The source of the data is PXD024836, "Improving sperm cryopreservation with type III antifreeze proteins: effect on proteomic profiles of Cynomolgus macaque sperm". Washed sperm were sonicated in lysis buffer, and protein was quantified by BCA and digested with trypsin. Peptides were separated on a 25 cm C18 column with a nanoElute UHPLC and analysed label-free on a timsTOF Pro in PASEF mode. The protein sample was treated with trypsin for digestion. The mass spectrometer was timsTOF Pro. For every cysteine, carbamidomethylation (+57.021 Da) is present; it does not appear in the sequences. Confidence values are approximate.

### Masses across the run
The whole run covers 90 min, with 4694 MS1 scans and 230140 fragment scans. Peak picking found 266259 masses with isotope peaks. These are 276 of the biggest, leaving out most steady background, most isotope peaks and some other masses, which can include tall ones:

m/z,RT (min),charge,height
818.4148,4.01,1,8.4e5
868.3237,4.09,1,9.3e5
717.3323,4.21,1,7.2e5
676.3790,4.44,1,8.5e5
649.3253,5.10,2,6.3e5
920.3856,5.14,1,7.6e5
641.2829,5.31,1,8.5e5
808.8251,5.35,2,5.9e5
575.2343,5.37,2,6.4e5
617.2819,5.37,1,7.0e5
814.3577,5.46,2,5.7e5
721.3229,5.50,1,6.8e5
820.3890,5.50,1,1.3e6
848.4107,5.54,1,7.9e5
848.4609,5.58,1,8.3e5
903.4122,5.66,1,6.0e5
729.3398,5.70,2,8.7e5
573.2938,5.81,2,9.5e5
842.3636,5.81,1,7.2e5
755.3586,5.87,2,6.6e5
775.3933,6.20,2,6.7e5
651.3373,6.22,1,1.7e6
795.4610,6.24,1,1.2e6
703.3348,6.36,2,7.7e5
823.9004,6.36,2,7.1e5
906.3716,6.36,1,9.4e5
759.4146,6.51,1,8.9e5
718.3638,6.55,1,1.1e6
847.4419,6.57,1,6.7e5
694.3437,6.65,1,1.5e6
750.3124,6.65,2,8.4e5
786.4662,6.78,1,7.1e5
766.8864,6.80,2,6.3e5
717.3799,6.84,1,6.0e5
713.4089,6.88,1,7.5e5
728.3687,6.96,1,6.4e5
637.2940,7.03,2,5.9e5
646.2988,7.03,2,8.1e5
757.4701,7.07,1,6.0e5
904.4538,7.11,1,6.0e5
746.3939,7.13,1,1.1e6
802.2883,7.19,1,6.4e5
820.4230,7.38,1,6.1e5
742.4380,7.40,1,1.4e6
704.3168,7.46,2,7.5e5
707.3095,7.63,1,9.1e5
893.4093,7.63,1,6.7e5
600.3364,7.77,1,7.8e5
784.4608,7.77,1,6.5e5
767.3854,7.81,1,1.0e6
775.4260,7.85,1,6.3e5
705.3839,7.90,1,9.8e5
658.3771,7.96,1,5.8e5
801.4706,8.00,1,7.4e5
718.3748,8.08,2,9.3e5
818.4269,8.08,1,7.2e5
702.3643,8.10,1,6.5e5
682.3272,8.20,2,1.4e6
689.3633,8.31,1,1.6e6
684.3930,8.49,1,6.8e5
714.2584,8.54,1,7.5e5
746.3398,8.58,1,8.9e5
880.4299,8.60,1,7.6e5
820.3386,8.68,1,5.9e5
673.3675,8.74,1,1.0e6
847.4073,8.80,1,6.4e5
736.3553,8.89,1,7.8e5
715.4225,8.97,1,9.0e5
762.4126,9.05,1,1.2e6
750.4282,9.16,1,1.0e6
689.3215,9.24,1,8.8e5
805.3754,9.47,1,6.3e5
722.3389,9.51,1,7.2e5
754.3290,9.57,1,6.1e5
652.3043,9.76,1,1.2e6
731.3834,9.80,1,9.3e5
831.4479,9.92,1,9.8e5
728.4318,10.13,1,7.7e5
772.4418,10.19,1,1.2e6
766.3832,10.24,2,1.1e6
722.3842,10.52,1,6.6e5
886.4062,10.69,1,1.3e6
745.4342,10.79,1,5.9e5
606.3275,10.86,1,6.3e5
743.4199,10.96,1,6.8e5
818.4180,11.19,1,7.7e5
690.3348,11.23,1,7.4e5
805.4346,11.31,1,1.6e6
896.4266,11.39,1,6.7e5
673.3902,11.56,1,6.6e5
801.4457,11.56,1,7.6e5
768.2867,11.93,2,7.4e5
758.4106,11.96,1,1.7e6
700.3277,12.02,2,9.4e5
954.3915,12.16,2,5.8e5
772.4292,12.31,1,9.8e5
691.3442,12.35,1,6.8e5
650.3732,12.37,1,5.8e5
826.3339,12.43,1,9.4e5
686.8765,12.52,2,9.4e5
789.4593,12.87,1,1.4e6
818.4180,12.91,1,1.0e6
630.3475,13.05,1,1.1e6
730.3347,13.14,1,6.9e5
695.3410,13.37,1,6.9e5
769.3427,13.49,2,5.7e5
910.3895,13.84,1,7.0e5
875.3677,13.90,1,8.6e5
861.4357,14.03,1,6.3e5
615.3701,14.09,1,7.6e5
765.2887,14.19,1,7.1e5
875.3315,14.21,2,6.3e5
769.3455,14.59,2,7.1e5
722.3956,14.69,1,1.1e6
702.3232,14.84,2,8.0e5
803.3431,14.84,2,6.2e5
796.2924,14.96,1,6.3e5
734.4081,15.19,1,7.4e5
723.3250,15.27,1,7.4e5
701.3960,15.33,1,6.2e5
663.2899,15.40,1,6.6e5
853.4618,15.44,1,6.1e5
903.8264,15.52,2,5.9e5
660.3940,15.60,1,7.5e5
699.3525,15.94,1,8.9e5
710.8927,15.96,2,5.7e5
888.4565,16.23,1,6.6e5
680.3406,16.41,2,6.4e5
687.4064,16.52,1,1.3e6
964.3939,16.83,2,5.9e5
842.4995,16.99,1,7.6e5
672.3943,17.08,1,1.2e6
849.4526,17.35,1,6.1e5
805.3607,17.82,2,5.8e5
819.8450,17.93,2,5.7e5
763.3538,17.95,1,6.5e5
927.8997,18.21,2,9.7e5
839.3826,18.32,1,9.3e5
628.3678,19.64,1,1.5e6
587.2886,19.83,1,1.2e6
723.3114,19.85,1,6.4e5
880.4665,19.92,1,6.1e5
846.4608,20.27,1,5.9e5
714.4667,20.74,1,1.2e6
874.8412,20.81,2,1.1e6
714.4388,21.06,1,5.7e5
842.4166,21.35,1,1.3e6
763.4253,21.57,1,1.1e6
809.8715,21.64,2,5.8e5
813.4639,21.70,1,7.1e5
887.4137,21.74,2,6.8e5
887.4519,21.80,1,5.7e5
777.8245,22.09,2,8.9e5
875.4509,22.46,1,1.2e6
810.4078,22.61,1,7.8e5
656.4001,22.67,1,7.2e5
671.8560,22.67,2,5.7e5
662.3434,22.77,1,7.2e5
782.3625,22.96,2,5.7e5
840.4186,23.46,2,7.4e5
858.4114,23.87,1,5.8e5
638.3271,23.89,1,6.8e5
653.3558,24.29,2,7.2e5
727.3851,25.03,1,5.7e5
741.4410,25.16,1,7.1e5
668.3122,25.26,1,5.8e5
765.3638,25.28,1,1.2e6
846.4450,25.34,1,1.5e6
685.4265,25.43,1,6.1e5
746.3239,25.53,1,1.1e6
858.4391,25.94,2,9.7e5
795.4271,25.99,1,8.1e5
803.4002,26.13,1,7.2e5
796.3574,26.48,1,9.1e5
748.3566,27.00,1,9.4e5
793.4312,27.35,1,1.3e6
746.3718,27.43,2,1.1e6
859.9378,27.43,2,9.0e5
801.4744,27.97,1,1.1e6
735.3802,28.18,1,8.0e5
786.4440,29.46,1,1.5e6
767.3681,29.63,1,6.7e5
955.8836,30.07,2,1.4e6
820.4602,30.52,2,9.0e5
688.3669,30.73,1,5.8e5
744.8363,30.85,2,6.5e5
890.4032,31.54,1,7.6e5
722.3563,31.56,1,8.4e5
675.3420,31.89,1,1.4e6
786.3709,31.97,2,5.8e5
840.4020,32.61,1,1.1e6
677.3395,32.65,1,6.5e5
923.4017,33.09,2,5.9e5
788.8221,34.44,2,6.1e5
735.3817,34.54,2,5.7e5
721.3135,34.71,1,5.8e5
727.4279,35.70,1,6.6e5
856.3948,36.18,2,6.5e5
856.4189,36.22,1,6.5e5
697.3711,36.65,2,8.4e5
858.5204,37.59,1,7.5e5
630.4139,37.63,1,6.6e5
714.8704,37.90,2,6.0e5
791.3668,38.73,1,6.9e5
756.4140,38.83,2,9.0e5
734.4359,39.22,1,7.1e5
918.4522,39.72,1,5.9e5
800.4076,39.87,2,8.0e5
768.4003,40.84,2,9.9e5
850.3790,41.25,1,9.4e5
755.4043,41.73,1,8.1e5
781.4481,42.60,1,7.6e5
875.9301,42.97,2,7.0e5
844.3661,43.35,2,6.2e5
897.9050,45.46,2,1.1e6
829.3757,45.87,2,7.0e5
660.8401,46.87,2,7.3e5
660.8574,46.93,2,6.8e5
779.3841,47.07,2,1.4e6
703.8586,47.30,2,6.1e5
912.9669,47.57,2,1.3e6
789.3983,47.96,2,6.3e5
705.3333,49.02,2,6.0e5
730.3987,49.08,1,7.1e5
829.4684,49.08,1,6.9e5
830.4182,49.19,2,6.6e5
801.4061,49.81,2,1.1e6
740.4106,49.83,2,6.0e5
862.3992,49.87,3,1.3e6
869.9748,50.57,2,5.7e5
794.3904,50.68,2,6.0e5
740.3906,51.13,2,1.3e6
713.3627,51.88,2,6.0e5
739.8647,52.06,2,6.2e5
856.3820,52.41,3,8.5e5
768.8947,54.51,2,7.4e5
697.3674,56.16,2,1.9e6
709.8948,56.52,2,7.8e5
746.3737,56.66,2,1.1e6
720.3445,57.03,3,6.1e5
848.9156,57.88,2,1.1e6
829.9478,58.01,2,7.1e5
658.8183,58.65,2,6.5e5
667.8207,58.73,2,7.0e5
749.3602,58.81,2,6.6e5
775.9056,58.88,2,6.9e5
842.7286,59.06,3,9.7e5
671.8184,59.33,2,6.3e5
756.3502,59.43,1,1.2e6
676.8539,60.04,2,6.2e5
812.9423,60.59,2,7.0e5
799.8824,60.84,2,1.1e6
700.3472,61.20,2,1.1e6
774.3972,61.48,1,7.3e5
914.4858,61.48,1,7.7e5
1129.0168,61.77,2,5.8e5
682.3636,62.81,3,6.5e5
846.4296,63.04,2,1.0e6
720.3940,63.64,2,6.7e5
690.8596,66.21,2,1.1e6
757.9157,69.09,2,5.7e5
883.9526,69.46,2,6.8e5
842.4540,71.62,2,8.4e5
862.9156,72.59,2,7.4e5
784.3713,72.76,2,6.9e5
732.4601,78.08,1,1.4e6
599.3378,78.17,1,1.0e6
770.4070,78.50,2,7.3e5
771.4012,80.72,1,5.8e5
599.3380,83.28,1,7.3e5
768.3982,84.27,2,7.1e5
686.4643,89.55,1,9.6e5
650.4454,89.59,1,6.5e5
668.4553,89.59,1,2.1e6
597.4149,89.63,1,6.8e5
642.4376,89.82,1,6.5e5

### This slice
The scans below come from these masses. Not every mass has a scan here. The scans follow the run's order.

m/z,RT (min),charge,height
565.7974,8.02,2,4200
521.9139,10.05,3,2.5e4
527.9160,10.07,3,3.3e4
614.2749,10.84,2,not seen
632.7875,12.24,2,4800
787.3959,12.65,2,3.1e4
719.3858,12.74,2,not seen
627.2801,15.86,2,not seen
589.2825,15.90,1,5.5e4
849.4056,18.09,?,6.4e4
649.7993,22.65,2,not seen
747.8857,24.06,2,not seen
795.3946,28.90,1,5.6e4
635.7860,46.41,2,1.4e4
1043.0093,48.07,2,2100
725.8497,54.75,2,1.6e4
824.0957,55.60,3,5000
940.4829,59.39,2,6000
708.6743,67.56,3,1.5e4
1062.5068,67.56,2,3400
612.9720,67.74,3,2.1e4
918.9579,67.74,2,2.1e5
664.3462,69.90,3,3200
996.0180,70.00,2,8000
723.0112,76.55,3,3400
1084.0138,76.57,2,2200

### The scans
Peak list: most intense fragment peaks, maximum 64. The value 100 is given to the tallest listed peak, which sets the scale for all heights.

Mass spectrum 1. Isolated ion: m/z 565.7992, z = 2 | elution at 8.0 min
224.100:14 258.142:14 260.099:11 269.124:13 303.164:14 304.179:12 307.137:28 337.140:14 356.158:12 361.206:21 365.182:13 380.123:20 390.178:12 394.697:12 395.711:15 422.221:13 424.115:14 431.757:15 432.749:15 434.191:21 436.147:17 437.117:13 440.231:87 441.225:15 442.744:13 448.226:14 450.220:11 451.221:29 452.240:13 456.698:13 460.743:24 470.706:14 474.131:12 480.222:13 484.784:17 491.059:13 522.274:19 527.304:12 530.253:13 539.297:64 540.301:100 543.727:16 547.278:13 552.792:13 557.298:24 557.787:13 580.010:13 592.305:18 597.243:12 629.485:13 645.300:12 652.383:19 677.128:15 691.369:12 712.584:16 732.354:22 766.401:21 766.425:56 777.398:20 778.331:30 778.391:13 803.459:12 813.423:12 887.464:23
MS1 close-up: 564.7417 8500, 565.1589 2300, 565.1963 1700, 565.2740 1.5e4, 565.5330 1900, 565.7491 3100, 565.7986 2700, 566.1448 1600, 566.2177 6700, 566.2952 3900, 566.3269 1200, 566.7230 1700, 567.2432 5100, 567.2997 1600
Best candidate: (pyro)-EVGPNIVHQR
Chance of being right: 30%
Explained peaks:
int GPN 269.124
b4 365.182
y3-H2O 422.221
y3 440.231
y8-NH3++ 452.240
y4-NH3 522.274
y4 539.297
precursor-NH3++ 557.298
b6 592.305
y5 652.383
b7 691.369
y6 766.425

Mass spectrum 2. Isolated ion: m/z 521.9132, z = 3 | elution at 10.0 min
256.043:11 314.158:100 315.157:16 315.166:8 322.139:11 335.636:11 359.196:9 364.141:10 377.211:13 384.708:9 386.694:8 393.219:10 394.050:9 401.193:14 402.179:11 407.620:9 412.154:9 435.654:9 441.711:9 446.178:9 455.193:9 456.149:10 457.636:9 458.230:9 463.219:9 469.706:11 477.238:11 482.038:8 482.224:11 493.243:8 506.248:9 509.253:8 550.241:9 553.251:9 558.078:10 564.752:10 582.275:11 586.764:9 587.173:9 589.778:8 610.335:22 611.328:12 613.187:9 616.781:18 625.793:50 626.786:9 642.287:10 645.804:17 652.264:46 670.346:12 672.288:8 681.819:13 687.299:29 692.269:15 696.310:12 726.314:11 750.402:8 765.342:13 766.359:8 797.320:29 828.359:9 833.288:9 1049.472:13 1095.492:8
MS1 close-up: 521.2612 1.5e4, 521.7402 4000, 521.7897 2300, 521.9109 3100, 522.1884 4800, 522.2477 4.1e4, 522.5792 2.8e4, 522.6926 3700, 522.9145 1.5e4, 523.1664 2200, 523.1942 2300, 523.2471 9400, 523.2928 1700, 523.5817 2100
Best candidate: HPPS(-h2o)PIRDECFAR
Chance of being right: 35%
Explained peaks:
b3-H2O 314.158
y3 393.219
b4 401.193
b9++ 506.248
y4 553.251
y9++ 582.275
b6 611.328
y10++ 616.781
b7-NH3 750.402
y6 797.320
y8-NH3 1049.472

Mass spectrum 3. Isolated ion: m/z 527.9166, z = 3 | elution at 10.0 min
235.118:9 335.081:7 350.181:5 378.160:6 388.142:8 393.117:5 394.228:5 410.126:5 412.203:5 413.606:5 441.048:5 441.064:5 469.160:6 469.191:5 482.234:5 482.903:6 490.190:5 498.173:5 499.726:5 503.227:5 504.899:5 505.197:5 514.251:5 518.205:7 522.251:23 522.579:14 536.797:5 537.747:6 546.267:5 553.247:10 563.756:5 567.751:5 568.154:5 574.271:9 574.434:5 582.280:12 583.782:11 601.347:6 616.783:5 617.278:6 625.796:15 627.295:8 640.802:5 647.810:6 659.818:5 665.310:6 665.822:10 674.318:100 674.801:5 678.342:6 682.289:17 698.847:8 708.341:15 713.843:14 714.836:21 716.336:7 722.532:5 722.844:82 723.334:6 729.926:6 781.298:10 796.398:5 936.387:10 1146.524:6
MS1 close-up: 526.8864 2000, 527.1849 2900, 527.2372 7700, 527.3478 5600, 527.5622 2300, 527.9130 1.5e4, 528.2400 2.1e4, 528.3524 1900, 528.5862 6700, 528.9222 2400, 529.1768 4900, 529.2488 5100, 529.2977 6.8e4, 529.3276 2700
Best candidate: HPPSPIRDECFAR
Chance of being right: 99%
Explained peaks:
b2 235.118
y12+++ 482.234
y4 553.247
y9++ 582.280
y10-H2O++ 616.783
y10-NH3++ 617.278
y10++ 625.796
y11-H2O++ 665.310
y11++ 674.318
y5 682.289
y12-H2O++ 713.843
y12++ 722.844
y7-NH3 936.387
y9-NH3 1146.524

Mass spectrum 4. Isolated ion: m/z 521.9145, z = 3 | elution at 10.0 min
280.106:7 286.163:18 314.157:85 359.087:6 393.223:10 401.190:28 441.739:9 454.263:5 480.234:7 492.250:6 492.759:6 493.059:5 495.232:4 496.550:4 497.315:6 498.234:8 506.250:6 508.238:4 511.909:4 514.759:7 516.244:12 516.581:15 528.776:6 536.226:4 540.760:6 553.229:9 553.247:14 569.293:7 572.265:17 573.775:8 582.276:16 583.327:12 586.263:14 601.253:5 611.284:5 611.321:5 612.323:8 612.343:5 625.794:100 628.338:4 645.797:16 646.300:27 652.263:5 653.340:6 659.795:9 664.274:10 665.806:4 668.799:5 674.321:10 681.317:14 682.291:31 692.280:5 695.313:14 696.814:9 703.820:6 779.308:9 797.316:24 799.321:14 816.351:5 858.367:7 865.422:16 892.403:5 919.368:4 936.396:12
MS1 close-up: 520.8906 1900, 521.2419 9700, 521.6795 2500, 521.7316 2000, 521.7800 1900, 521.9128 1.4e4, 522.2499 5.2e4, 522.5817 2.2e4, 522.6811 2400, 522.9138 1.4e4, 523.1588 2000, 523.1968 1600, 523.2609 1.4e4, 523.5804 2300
Best candidate: unassigned

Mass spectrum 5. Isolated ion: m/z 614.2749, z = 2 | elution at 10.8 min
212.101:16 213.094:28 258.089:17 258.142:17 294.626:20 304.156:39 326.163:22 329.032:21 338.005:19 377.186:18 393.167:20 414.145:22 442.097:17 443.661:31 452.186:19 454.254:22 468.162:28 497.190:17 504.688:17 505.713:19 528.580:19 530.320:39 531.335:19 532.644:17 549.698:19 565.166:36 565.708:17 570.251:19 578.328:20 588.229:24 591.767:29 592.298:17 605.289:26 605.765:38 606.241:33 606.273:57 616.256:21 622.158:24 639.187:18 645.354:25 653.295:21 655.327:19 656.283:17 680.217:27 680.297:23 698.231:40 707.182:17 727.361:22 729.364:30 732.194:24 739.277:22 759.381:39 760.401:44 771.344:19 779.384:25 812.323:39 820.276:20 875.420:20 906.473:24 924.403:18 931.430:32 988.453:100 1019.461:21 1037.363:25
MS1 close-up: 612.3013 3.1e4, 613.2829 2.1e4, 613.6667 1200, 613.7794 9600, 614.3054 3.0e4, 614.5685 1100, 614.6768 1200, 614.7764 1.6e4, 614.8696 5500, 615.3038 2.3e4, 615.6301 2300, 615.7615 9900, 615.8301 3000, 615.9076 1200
Best candidate: QE(-h2o)GGDNDLIER
Chance of being right: 90%
Explained peaks:
a2 212.101
y2 304.156
y4 530.320
precursor-NH3++ 605.765
precursor-NH3++ iso1 606.273
y5 645.354
b7-H2O 680.217
b7 698.231
y6 759.381
b9 924.403
y8 931.430
y9 988.453

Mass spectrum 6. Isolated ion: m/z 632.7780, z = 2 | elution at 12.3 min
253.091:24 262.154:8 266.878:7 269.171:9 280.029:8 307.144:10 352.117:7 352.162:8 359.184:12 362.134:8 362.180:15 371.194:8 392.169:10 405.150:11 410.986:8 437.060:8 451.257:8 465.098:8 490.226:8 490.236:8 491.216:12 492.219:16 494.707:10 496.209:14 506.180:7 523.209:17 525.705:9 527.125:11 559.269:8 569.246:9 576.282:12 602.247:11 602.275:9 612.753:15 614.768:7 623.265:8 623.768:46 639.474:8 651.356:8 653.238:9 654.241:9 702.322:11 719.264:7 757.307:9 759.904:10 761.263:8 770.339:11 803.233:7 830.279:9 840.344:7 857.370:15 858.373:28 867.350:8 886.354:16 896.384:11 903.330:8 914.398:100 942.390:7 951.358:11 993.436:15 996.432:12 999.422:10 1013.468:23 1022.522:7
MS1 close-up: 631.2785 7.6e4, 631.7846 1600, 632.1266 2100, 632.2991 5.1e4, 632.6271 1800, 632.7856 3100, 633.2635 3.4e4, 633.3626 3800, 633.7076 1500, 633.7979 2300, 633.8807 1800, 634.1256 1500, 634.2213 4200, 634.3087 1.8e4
Best candidate: QHLEFSCSEK
Chance of being right: 65%
Explained peaks:
b3-NH3 362.180
b4-H2O 490.236
b4-NH3 491.216
y4 523.209
precursor-H2O++ 623.768
y6 757.307
y7 886.354

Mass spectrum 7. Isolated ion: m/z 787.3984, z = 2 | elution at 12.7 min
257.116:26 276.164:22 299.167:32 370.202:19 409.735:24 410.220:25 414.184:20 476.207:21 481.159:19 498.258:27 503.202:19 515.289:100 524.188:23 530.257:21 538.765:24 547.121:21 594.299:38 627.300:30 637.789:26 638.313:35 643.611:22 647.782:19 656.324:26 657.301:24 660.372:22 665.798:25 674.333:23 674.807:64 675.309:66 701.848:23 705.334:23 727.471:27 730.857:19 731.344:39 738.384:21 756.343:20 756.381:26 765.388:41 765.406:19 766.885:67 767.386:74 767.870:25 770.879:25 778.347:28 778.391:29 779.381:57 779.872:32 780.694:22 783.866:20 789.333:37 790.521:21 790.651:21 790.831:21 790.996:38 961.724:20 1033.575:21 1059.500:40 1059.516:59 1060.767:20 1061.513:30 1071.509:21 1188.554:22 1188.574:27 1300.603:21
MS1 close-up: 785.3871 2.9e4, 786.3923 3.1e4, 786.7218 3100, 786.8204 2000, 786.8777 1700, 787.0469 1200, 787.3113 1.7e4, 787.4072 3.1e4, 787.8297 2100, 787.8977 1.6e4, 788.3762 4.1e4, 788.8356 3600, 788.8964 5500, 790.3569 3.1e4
Best candidate: INAAQEEFRPAATR
Chance of being right: 99%
Explained peaks:
y2 276.164
b3 299.167
b4 370.202
y7++ 409.735
b5 498.258
y5 515.289
b9++ 530.257
y9++ 538.765
y10-NH3++ 594.299
b6 627.300
y11++ 638.313
y13++ 730.857
b7 756.343
precursor-H2O++ 778.391
b9 1059.516

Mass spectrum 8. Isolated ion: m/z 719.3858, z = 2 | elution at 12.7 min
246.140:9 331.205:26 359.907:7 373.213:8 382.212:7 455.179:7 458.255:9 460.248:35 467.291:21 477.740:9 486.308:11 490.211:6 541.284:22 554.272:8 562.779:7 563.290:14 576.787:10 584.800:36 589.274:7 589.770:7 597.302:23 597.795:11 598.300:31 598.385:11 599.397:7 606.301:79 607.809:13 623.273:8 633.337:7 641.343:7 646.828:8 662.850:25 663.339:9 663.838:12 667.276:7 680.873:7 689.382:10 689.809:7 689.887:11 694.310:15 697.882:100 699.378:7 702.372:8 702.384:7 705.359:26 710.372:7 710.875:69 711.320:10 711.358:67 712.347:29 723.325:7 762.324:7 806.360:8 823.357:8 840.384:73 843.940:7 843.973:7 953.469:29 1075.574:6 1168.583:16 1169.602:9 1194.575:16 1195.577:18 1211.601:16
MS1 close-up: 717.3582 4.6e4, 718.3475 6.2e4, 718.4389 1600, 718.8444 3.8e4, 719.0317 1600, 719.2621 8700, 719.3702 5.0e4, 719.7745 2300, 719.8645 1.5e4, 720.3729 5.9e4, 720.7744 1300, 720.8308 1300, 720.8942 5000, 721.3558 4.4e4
Best candidate: IISK(carb)IENHEGVR
Chance of being right: 85%
Explained peaks:
y3 331.205
y4 460.248
b4-H2O 467.291
y9-NH3++ 554.272
y9++ 562.779
y5 597.302
y10-NH3++ 597.795
b5 598.385
y10++ 606.301
y11++ 662.850
y6-NH3 694.310
precursor-H2O++ 710.372
precursor-NH3++ 710.875
y7-NH3 823.357
y7 840.384
y8 953.469
y10-NH3 1194.575
y10-NH3 iso1 1195.577
y10 1211.601

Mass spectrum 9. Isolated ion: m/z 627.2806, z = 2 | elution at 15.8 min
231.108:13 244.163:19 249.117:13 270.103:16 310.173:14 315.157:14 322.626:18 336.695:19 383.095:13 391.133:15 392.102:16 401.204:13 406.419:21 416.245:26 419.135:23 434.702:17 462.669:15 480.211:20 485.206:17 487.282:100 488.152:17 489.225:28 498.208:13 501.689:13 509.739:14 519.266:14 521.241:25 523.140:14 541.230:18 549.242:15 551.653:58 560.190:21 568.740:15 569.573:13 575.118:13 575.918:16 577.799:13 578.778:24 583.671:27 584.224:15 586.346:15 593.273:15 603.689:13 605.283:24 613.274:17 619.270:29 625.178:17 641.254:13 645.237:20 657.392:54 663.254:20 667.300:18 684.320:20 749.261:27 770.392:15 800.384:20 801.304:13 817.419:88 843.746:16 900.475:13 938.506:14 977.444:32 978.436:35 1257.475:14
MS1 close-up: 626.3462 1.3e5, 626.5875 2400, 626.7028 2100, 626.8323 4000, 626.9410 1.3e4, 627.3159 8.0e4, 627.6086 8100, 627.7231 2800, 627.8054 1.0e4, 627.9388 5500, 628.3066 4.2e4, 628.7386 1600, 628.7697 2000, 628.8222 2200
Best candidate: EFCCAVATAPK
Chance of being right: 99%
Explained peaks:
y2 244.163
a2 249.117
int CCA 392.102
y4 416.245
b3-H2O 419.135
y5 487.282
y9++ 489.225
y6 586.346
y7 657.392
b6-H2O 749.261
y8-NH3 800.384
y8 817.419
y9 977.444

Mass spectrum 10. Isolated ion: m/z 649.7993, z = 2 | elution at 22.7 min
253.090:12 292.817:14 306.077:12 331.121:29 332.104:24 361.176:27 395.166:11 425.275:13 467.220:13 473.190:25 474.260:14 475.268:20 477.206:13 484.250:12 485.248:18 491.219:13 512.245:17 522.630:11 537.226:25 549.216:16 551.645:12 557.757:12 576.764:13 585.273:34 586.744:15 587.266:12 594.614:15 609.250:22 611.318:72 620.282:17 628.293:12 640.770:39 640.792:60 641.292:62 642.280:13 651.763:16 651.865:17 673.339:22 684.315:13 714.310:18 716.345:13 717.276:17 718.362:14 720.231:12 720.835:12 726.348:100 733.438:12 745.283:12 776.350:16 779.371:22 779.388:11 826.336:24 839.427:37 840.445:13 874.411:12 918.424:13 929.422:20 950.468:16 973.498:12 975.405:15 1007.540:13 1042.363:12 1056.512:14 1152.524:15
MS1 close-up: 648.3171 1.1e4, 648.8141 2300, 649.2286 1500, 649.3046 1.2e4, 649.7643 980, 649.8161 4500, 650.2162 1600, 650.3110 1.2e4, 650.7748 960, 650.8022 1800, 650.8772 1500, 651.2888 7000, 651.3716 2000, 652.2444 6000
Best candidate: ESDQIDHLADR
Chance of being right: 99%
Explained peaks:
int SDQ 331.121
b3 332.104
y3 361.176
y4 474.260
y8++ 484.250
y10-NH3++ 576.764
y10++ 585.273
y5 611.318
precursor-H2O++ 640.792
precursor-NH3++ 641.292
y6 726.348
y7 839.427
y8-NH3 950.468
y10-NH3 1152.524

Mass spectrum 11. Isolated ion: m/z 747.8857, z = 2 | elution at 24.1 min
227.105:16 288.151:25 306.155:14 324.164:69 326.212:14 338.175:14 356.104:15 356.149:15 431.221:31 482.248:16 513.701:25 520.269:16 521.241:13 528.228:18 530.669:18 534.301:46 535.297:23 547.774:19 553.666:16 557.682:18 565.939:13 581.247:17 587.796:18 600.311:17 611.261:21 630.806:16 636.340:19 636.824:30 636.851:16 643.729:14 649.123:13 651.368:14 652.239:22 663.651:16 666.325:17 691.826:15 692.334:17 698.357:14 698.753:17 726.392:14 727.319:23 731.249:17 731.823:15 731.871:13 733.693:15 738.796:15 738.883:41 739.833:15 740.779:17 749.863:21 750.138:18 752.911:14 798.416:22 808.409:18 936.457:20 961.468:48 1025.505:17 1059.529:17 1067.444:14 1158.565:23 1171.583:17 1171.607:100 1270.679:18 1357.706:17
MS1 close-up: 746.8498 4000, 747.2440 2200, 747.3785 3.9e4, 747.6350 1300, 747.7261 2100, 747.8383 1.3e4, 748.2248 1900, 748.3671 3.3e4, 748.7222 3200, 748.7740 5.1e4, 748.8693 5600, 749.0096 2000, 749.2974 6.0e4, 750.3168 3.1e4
Best candidate: HSVPLPTELSSEAK
Chance of being right: 85%
Explained peaks:
int LSS 288.151
b3-H2O 306.155
b3 324.164
b8++ 431.221
y5 521.241
b5 534.301
int PLPTEL 651.368
precursor-H2O++ 738.883
y9 961.468
y11 1171.607
y12 1270.679
y13 1357.706

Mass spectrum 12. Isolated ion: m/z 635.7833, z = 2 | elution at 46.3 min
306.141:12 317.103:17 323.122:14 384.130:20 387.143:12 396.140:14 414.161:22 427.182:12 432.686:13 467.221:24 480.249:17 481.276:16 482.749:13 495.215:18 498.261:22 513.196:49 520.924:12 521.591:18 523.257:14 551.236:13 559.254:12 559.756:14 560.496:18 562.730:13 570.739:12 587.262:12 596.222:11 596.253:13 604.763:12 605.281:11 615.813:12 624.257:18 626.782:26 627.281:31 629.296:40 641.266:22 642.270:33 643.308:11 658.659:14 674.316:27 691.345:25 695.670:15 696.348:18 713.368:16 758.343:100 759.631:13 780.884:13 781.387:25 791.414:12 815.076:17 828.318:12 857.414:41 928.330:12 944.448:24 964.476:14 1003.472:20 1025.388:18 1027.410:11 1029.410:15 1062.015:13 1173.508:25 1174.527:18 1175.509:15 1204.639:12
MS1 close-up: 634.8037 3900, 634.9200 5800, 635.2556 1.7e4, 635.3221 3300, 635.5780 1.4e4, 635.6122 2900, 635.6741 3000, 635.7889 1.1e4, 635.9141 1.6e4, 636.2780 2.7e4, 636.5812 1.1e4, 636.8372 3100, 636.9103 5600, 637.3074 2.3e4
Best candidate: PGDGSVEMHDVK
Chance of being right: 99%
Explained peaks:
int MHD 384.130
b5-H2O 396.140
b5 414.161
y4-H2O 480.249
b6-H2O 495.215
y4 498.261
b10++ 513.196
b11++ 562.730
y11++ 587.262
b7-H2O 624.257
precursor-H2O++ 626.782
precursor-NH3++ 627.281
y5 629.296
b7 642.270
y6 758.343
y7 857.414
y8 944.448
b10 1025.388
y11 1173.508

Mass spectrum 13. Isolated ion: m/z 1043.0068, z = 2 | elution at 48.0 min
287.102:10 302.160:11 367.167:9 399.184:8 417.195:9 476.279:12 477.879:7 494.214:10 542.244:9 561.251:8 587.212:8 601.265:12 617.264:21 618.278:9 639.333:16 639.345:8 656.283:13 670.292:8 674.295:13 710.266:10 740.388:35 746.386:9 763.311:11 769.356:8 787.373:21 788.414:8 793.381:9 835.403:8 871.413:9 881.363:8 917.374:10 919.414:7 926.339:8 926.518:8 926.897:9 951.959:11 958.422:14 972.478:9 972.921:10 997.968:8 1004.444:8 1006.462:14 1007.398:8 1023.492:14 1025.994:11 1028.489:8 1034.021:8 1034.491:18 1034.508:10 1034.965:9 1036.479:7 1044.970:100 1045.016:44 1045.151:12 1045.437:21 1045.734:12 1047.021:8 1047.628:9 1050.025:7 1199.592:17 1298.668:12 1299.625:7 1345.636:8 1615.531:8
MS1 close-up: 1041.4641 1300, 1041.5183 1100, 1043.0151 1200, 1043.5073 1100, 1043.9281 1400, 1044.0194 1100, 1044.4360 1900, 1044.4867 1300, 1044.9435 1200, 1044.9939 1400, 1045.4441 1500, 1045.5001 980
Best candidate: LSDTAEGITSEQITYTLSR
Chance of being right: 90%
Explained peaks:
b4-H2O 399.184
b4 417.195
y4 476.279
y5 639.345
b7-H2O 656.283
b7 674.295
y6 740.388
b8 787.373
precursor-H2O++ 1034.021
precursor-NH3++ 1034.508
b13 1345.636

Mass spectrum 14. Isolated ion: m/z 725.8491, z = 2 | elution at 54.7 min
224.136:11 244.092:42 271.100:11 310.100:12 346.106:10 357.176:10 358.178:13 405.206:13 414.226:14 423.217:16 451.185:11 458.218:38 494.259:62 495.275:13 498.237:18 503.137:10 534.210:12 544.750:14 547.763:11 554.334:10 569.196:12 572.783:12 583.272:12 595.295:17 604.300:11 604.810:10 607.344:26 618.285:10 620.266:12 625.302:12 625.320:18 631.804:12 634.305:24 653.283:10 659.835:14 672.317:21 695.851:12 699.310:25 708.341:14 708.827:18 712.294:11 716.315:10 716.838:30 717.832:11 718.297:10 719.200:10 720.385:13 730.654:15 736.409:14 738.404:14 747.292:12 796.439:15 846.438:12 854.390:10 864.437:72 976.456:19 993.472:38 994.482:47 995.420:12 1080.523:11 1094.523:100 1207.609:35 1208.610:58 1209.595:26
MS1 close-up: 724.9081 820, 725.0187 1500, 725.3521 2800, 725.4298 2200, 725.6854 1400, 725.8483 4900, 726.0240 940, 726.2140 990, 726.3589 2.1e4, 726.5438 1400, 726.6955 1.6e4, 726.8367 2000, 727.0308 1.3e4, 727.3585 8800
Best candidate: DQLTEEQIAEFK
Chance of being right: 99%
Explained peaks:
b2 244.092
b3 357.176
y3-H2O 405.206
y3 423.217
b4 458.218
y4 494.259
y9++ 547.763
y10-H2O++ 595.295
y10++ 604.300
y5 607.344
y11-NH3++ 659.835
b6 716.315
precursor-H2O++ 716.838
y7-H2O 846.438
y7 864.437
y8-NH3 976.456
y8 993.472
y8 iso1 994.482
y9 1094.523
y10 1207.609

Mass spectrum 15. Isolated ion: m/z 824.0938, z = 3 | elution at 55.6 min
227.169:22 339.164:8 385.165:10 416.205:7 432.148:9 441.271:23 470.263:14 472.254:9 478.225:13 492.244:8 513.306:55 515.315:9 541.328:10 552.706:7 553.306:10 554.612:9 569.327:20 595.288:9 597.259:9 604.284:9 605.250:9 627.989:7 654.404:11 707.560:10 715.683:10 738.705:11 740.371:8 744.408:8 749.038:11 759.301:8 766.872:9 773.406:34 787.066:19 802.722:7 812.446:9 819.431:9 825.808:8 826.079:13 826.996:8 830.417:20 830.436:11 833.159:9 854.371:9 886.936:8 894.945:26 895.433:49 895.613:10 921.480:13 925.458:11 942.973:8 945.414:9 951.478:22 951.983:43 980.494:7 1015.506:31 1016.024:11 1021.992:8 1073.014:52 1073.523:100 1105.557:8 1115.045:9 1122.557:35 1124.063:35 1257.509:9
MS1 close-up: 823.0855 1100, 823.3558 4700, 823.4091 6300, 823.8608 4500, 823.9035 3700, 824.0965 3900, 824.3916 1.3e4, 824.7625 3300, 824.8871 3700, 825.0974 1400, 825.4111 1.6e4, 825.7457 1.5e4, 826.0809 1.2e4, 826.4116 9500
Best candidate: ILVDQIEDGIQTTYRPDPQLR
Chance of being right: 90%
Explained peaks:
b2 227.169
b4 441.271
y4 513.306
a5 541.328
b5 569.327
y18+++ 715.683
y12++ 744.408
y14++ 830.417
y15++ 894.945
y16-NH3++ 942.973
y16++ 951.478
y16++ iso1 951.983
y17++ 1015.506
y18++ 1073.014
y18++ iso1 1073.523
y19++ 1122.557

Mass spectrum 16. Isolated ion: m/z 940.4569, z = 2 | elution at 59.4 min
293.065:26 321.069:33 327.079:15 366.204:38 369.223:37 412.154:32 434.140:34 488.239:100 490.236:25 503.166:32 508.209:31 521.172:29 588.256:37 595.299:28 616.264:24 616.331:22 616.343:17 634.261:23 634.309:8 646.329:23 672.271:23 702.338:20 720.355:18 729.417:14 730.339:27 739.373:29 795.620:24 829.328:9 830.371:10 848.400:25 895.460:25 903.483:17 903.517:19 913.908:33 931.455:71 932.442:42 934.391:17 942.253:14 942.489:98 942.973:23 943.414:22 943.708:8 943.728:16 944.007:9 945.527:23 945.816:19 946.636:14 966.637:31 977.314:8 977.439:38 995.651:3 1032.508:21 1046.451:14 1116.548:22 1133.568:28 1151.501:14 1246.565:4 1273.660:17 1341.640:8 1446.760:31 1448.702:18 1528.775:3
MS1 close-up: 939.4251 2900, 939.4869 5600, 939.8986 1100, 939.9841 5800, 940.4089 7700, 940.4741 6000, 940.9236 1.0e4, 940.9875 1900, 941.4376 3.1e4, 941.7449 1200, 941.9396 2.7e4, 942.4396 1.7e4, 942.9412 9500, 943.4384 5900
Best candidate: CCISLLTESSLKPTDR
Chance of being right: 99%
Explained peaks:
b2 321.069
y4 488.239
b4-H2O 503.166
b4 521.172
b5-H2O 616.264
y5 616.343
b5 634.261
y6 729.417
b7-H2O 830.371
b7 848.400
y8 903.483
precursor-H2O++ 931.455
b8 977.439
y9 1032.508
b9-H2O 1046.451
y10-NH3 1116.548
y10 1133.568
b10 1151.501
b11-H2O 1246.565
y13 1446.760

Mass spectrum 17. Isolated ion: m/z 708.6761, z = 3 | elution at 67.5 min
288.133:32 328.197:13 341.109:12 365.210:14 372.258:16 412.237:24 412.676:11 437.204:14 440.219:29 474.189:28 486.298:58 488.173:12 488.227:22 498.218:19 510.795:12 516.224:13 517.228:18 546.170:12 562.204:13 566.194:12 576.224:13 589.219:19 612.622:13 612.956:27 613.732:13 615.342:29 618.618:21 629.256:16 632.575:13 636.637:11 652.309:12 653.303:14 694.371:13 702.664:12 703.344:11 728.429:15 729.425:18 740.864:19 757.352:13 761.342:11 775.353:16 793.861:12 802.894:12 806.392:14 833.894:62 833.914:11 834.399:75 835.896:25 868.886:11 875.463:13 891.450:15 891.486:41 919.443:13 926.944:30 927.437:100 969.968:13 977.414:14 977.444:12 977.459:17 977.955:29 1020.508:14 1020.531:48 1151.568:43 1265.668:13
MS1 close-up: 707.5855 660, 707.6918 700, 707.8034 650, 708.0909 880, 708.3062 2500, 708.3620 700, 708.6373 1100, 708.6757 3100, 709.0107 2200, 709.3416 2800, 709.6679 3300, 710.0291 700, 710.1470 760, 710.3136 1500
Best candidate: GITWGEDTLMEYLENPKK
Chance of being right: 99%
Explained peaks:
y3 372.258
y4 486.298
int WGED 488.173
y5 615.342
y6 728.429
y12++ 740.864
y14++ 833.894
y14++ iso1 834.399
y7 891.486
y15++ 926.944
y16++ 977.459
y16++ iso1 977.955
y8 1020.531
y9 1151.568

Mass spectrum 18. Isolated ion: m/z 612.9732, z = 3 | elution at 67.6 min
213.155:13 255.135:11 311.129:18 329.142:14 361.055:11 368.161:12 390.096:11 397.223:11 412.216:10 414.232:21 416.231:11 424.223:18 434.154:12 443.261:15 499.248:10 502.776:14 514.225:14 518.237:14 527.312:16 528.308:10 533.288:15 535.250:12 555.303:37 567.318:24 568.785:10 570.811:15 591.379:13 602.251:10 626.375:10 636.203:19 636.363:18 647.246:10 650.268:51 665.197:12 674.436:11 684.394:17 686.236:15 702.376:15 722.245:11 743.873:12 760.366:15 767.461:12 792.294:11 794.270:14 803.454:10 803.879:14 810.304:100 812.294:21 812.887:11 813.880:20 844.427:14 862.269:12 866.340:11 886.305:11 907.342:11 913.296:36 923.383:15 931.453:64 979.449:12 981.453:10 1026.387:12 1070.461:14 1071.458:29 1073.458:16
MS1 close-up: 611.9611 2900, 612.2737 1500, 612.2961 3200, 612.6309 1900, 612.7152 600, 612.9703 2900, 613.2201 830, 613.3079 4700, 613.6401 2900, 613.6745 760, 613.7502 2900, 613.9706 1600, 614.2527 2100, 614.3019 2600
Best candidate: VLPGSSILFLCDMQEK
Chance of being right: 90%
Explained peaks:
b2 213.155
int PGSS 329.142
y4-NH3 518.237
y4 535.250
b7-H2O 636.363
y5 650.268
b8 767.461
y6-H2O 792.294
y14-H2O++ 803.879
y6 810.304
y14++ 812.887
y7 923.383
y8 1070.461

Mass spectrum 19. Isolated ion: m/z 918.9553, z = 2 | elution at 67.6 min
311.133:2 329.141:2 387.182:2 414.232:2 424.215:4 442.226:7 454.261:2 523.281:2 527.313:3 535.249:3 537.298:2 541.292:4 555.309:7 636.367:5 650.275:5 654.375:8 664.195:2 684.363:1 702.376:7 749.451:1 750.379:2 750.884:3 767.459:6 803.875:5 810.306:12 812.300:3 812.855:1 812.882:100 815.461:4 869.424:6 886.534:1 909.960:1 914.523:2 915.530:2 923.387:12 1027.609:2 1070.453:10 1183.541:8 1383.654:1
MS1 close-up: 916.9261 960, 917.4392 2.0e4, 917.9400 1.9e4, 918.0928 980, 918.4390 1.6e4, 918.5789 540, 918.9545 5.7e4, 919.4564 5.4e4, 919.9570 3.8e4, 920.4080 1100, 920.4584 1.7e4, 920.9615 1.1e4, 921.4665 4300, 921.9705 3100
The same neutral mass as scan 18, at another charge and at about the same time. The peaks in common include scan 18's b8, y4, y5, y6, y7, y8 and y14++.
Best candidate: VLPGSSILFLCDMQEK
Chance of being right: 99%
Explained peaks:
int PGSS 329.141
y3-NH3 387.182
int PGSSI 442.226
b5 454.261
b6-H2O 523.281
y4 535.249
b6 541.292
int PGSSIL 555.309
b7-H2O 636.367
y5 650.275
b7 654.375
b8-H2O 749.451
b8 767.459
y14-H2O++ 803.875
y6 810.306
y14++ 812.882
y15++ 869.424
a9 886.534
precursor-H2O++ 909.960
b9 914.523
b9 iso1 915.530
y7 923.387
b10 1027.609
y8 1070.453
y9 1183.541
y11 1383.654

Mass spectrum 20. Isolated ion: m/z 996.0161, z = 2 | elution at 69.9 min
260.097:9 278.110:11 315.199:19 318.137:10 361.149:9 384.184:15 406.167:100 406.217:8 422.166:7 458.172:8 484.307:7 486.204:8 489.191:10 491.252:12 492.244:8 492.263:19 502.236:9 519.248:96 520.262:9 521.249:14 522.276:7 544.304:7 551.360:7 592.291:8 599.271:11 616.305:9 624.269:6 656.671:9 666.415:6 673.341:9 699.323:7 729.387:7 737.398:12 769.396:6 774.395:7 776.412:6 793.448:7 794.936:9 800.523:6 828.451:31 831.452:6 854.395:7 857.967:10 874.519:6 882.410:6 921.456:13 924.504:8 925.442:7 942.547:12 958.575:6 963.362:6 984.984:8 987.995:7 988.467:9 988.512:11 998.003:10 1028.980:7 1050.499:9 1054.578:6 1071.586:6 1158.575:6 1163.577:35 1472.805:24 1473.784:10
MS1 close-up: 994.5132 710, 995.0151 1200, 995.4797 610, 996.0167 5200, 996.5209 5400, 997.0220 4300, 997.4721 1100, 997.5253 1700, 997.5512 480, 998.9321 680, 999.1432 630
Best candidate: YNQLPLVIEFTEQTAPK
Chance of being right: 99%
Explained peaks:
b2-H2O 260.097
b2 278.110
y3 315.199
b3 406.167
a4 491.252
b4 519.248
y5 544.304
b5-NH3 599.271
b5 616.305
y6 673.341
b6 729.387
y7 774.395
y14++ 793.448
b7 828.451
y8 921.456
b8-NH3 924.504
y9 1050.499
y10 1163.577
y13 1472.805

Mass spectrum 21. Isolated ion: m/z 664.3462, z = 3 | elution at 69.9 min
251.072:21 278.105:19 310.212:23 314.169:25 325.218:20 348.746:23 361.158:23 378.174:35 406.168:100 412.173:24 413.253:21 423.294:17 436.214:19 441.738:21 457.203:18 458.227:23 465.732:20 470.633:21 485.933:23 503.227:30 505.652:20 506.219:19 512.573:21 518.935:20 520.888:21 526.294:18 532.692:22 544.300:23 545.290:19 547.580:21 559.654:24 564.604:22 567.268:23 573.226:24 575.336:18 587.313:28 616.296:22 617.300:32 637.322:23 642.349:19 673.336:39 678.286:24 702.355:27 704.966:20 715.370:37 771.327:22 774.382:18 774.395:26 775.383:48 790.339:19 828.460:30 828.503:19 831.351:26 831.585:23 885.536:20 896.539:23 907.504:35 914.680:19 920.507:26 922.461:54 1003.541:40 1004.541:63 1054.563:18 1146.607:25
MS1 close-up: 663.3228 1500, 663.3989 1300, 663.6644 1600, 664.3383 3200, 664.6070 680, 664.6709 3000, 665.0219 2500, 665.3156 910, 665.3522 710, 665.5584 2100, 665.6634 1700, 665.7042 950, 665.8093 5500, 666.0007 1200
Same neutral mass as scan 20, at another charge and at about the same time. Recurring here: scan 20's b3, b7, y5 and y7.
Best candidate: YNQLPLVIEFTEQTAPK
Chance of being right: 90%
Explained peaks:
a3 378.174
b3 406.168
y5-H2O 526.294
y5 544.300
y7 774.395
b7 828.460

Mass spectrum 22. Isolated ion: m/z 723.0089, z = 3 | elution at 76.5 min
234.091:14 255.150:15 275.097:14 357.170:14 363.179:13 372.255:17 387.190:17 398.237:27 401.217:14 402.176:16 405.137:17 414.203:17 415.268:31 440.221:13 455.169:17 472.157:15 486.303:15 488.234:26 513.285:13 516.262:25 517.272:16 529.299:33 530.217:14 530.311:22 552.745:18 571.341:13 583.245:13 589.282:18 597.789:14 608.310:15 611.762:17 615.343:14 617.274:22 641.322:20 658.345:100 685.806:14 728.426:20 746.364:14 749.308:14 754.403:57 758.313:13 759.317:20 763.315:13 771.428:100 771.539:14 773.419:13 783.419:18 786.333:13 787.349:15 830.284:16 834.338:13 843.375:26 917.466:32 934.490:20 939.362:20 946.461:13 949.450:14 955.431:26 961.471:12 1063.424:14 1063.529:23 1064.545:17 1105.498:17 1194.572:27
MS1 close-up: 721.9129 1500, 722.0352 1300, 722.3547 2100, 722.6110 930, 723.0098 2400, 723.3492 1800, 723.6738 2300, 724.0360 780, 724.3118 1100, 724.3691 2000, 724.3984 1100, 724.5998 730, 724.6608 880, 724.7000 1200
Best candidate: GITWGEDTLMEYLENPK(carb)K
Chance of being right: 35%
Could also be: GITWGEDTLMEYLENPKK(carb) 5%
Explained peaks (top candidate):
int LEN 357.170
y3-NH3 398.237
int ITW 401.217
y3 415.268
b4-H2O 440.221
y4 529.299
y9-NH3++ 589.282
y9++ 597.789
y5-NH3 641.322
y5 658.345
y6-NH3 754.403
b7 759.317
y6 771.428
y7-NH3 917.466
y7 934.490
b9-H2O 955.431
y8 1063.529
y9 1194.572

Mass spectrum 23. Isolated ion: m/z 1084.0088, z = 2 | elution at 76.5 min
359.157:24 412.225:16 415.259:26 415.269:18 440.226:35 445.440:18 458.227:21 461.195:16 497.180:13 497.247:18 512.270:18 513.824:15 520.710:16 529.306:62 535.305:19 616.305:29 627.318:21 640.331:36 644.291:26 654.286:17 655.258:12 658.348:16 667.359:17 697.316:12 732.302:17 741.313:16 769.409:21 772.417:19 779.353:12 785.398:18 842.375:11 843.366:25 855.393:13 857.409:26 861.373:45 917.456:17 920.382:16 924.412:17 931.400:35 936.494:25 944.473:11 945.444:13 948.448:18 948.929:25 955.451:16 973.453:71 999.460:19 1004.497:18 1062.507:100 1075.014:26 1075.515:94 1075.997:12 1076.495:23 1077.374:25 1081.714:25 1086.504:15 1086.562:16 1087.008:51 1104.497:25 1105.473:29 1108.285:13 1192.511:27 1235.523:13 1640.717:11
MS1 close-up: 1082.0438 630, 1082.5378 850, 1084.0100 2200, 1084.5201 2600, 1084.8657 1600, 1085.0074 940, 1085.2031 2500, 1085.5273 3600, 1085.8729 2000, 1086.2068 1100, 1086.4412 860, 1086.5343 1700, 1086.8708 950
Best candidate: GITWGEDTLMEYLENPK(carb)K
Chance of being right: 30%
Could also be: GITWGEDTLMEYLENPKK(carb) 10%
Explained peaks (top candidate):
y3 415.269
b4-H2O 440.226
b5-H2O 497.247
y4-NH3 512.270
y4 529.306
a6 616.305
y5-H2O 640.331
b6 644.291
y5 658.348
b7-H2O 741.313
b8-H2O 842.375
y14++ 855.393
y7-NH3 917.456
y15++ 948.448
b9-H2O 955.451
b9 973.453
precursor-H2O++ 1075.014
precursor-NH3++ 1075.515
a10 1076.495
b10-H2O 1086.504
b10 1104.497

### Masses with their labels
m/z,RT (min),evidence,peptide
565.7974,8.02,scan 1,(pyro)-EVGPNIVHQR (only a guess)
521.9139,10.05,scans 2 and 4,HPPS(-h2o)PIRDECFAR (only a guess)
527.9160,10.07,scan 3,HPPSPIRDECFAR
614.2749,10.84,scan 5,QE(-h2o)GGDNDLIER
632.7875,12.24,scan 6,QHLEFSCSEK (uncertain)
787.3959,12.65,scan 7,INAAQEEFRPAATR
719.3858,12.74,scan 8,IISK(carb)IENHEGVR
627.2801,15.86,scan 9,EFCCAVATAPK
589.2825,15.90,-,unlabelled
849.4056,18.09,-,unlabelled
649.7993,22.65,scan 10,ESDQIDHLADR
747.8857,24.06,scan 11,HSVPLPTELSSEAK
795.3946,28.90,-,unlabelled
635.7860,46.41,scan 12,PGDGSVEMHDVK
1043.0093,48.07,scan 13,LSDTAEGITSEQITYTLSR
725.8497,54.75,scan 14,DQLTEEQIAEFK
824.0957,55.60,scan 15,ILVDQIEDGIQTTYRPDPQLR
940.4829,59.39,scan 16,CCISLLTESSLKPTDR
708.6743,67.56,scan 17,GITWGEDTLMEYLENPKK
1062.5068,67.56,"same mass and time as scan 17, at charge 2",GITWGEDTLMEYLENPKK
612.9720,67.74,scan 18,VLPGSSILFLCDMQEK
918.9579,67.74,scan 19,VLPGSSILFLCDMQEK
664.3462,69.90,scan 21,YNQLPLVIEFTEQTAPK
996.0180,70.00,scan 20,YNQLPLVIEFTEQTAPK
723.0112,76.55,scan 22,GITWGEDTLMEYLENPK(carb)K (only a guess)
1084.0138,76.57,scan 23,GITWGEDTLMEYLENPK(carb)K (only a guess)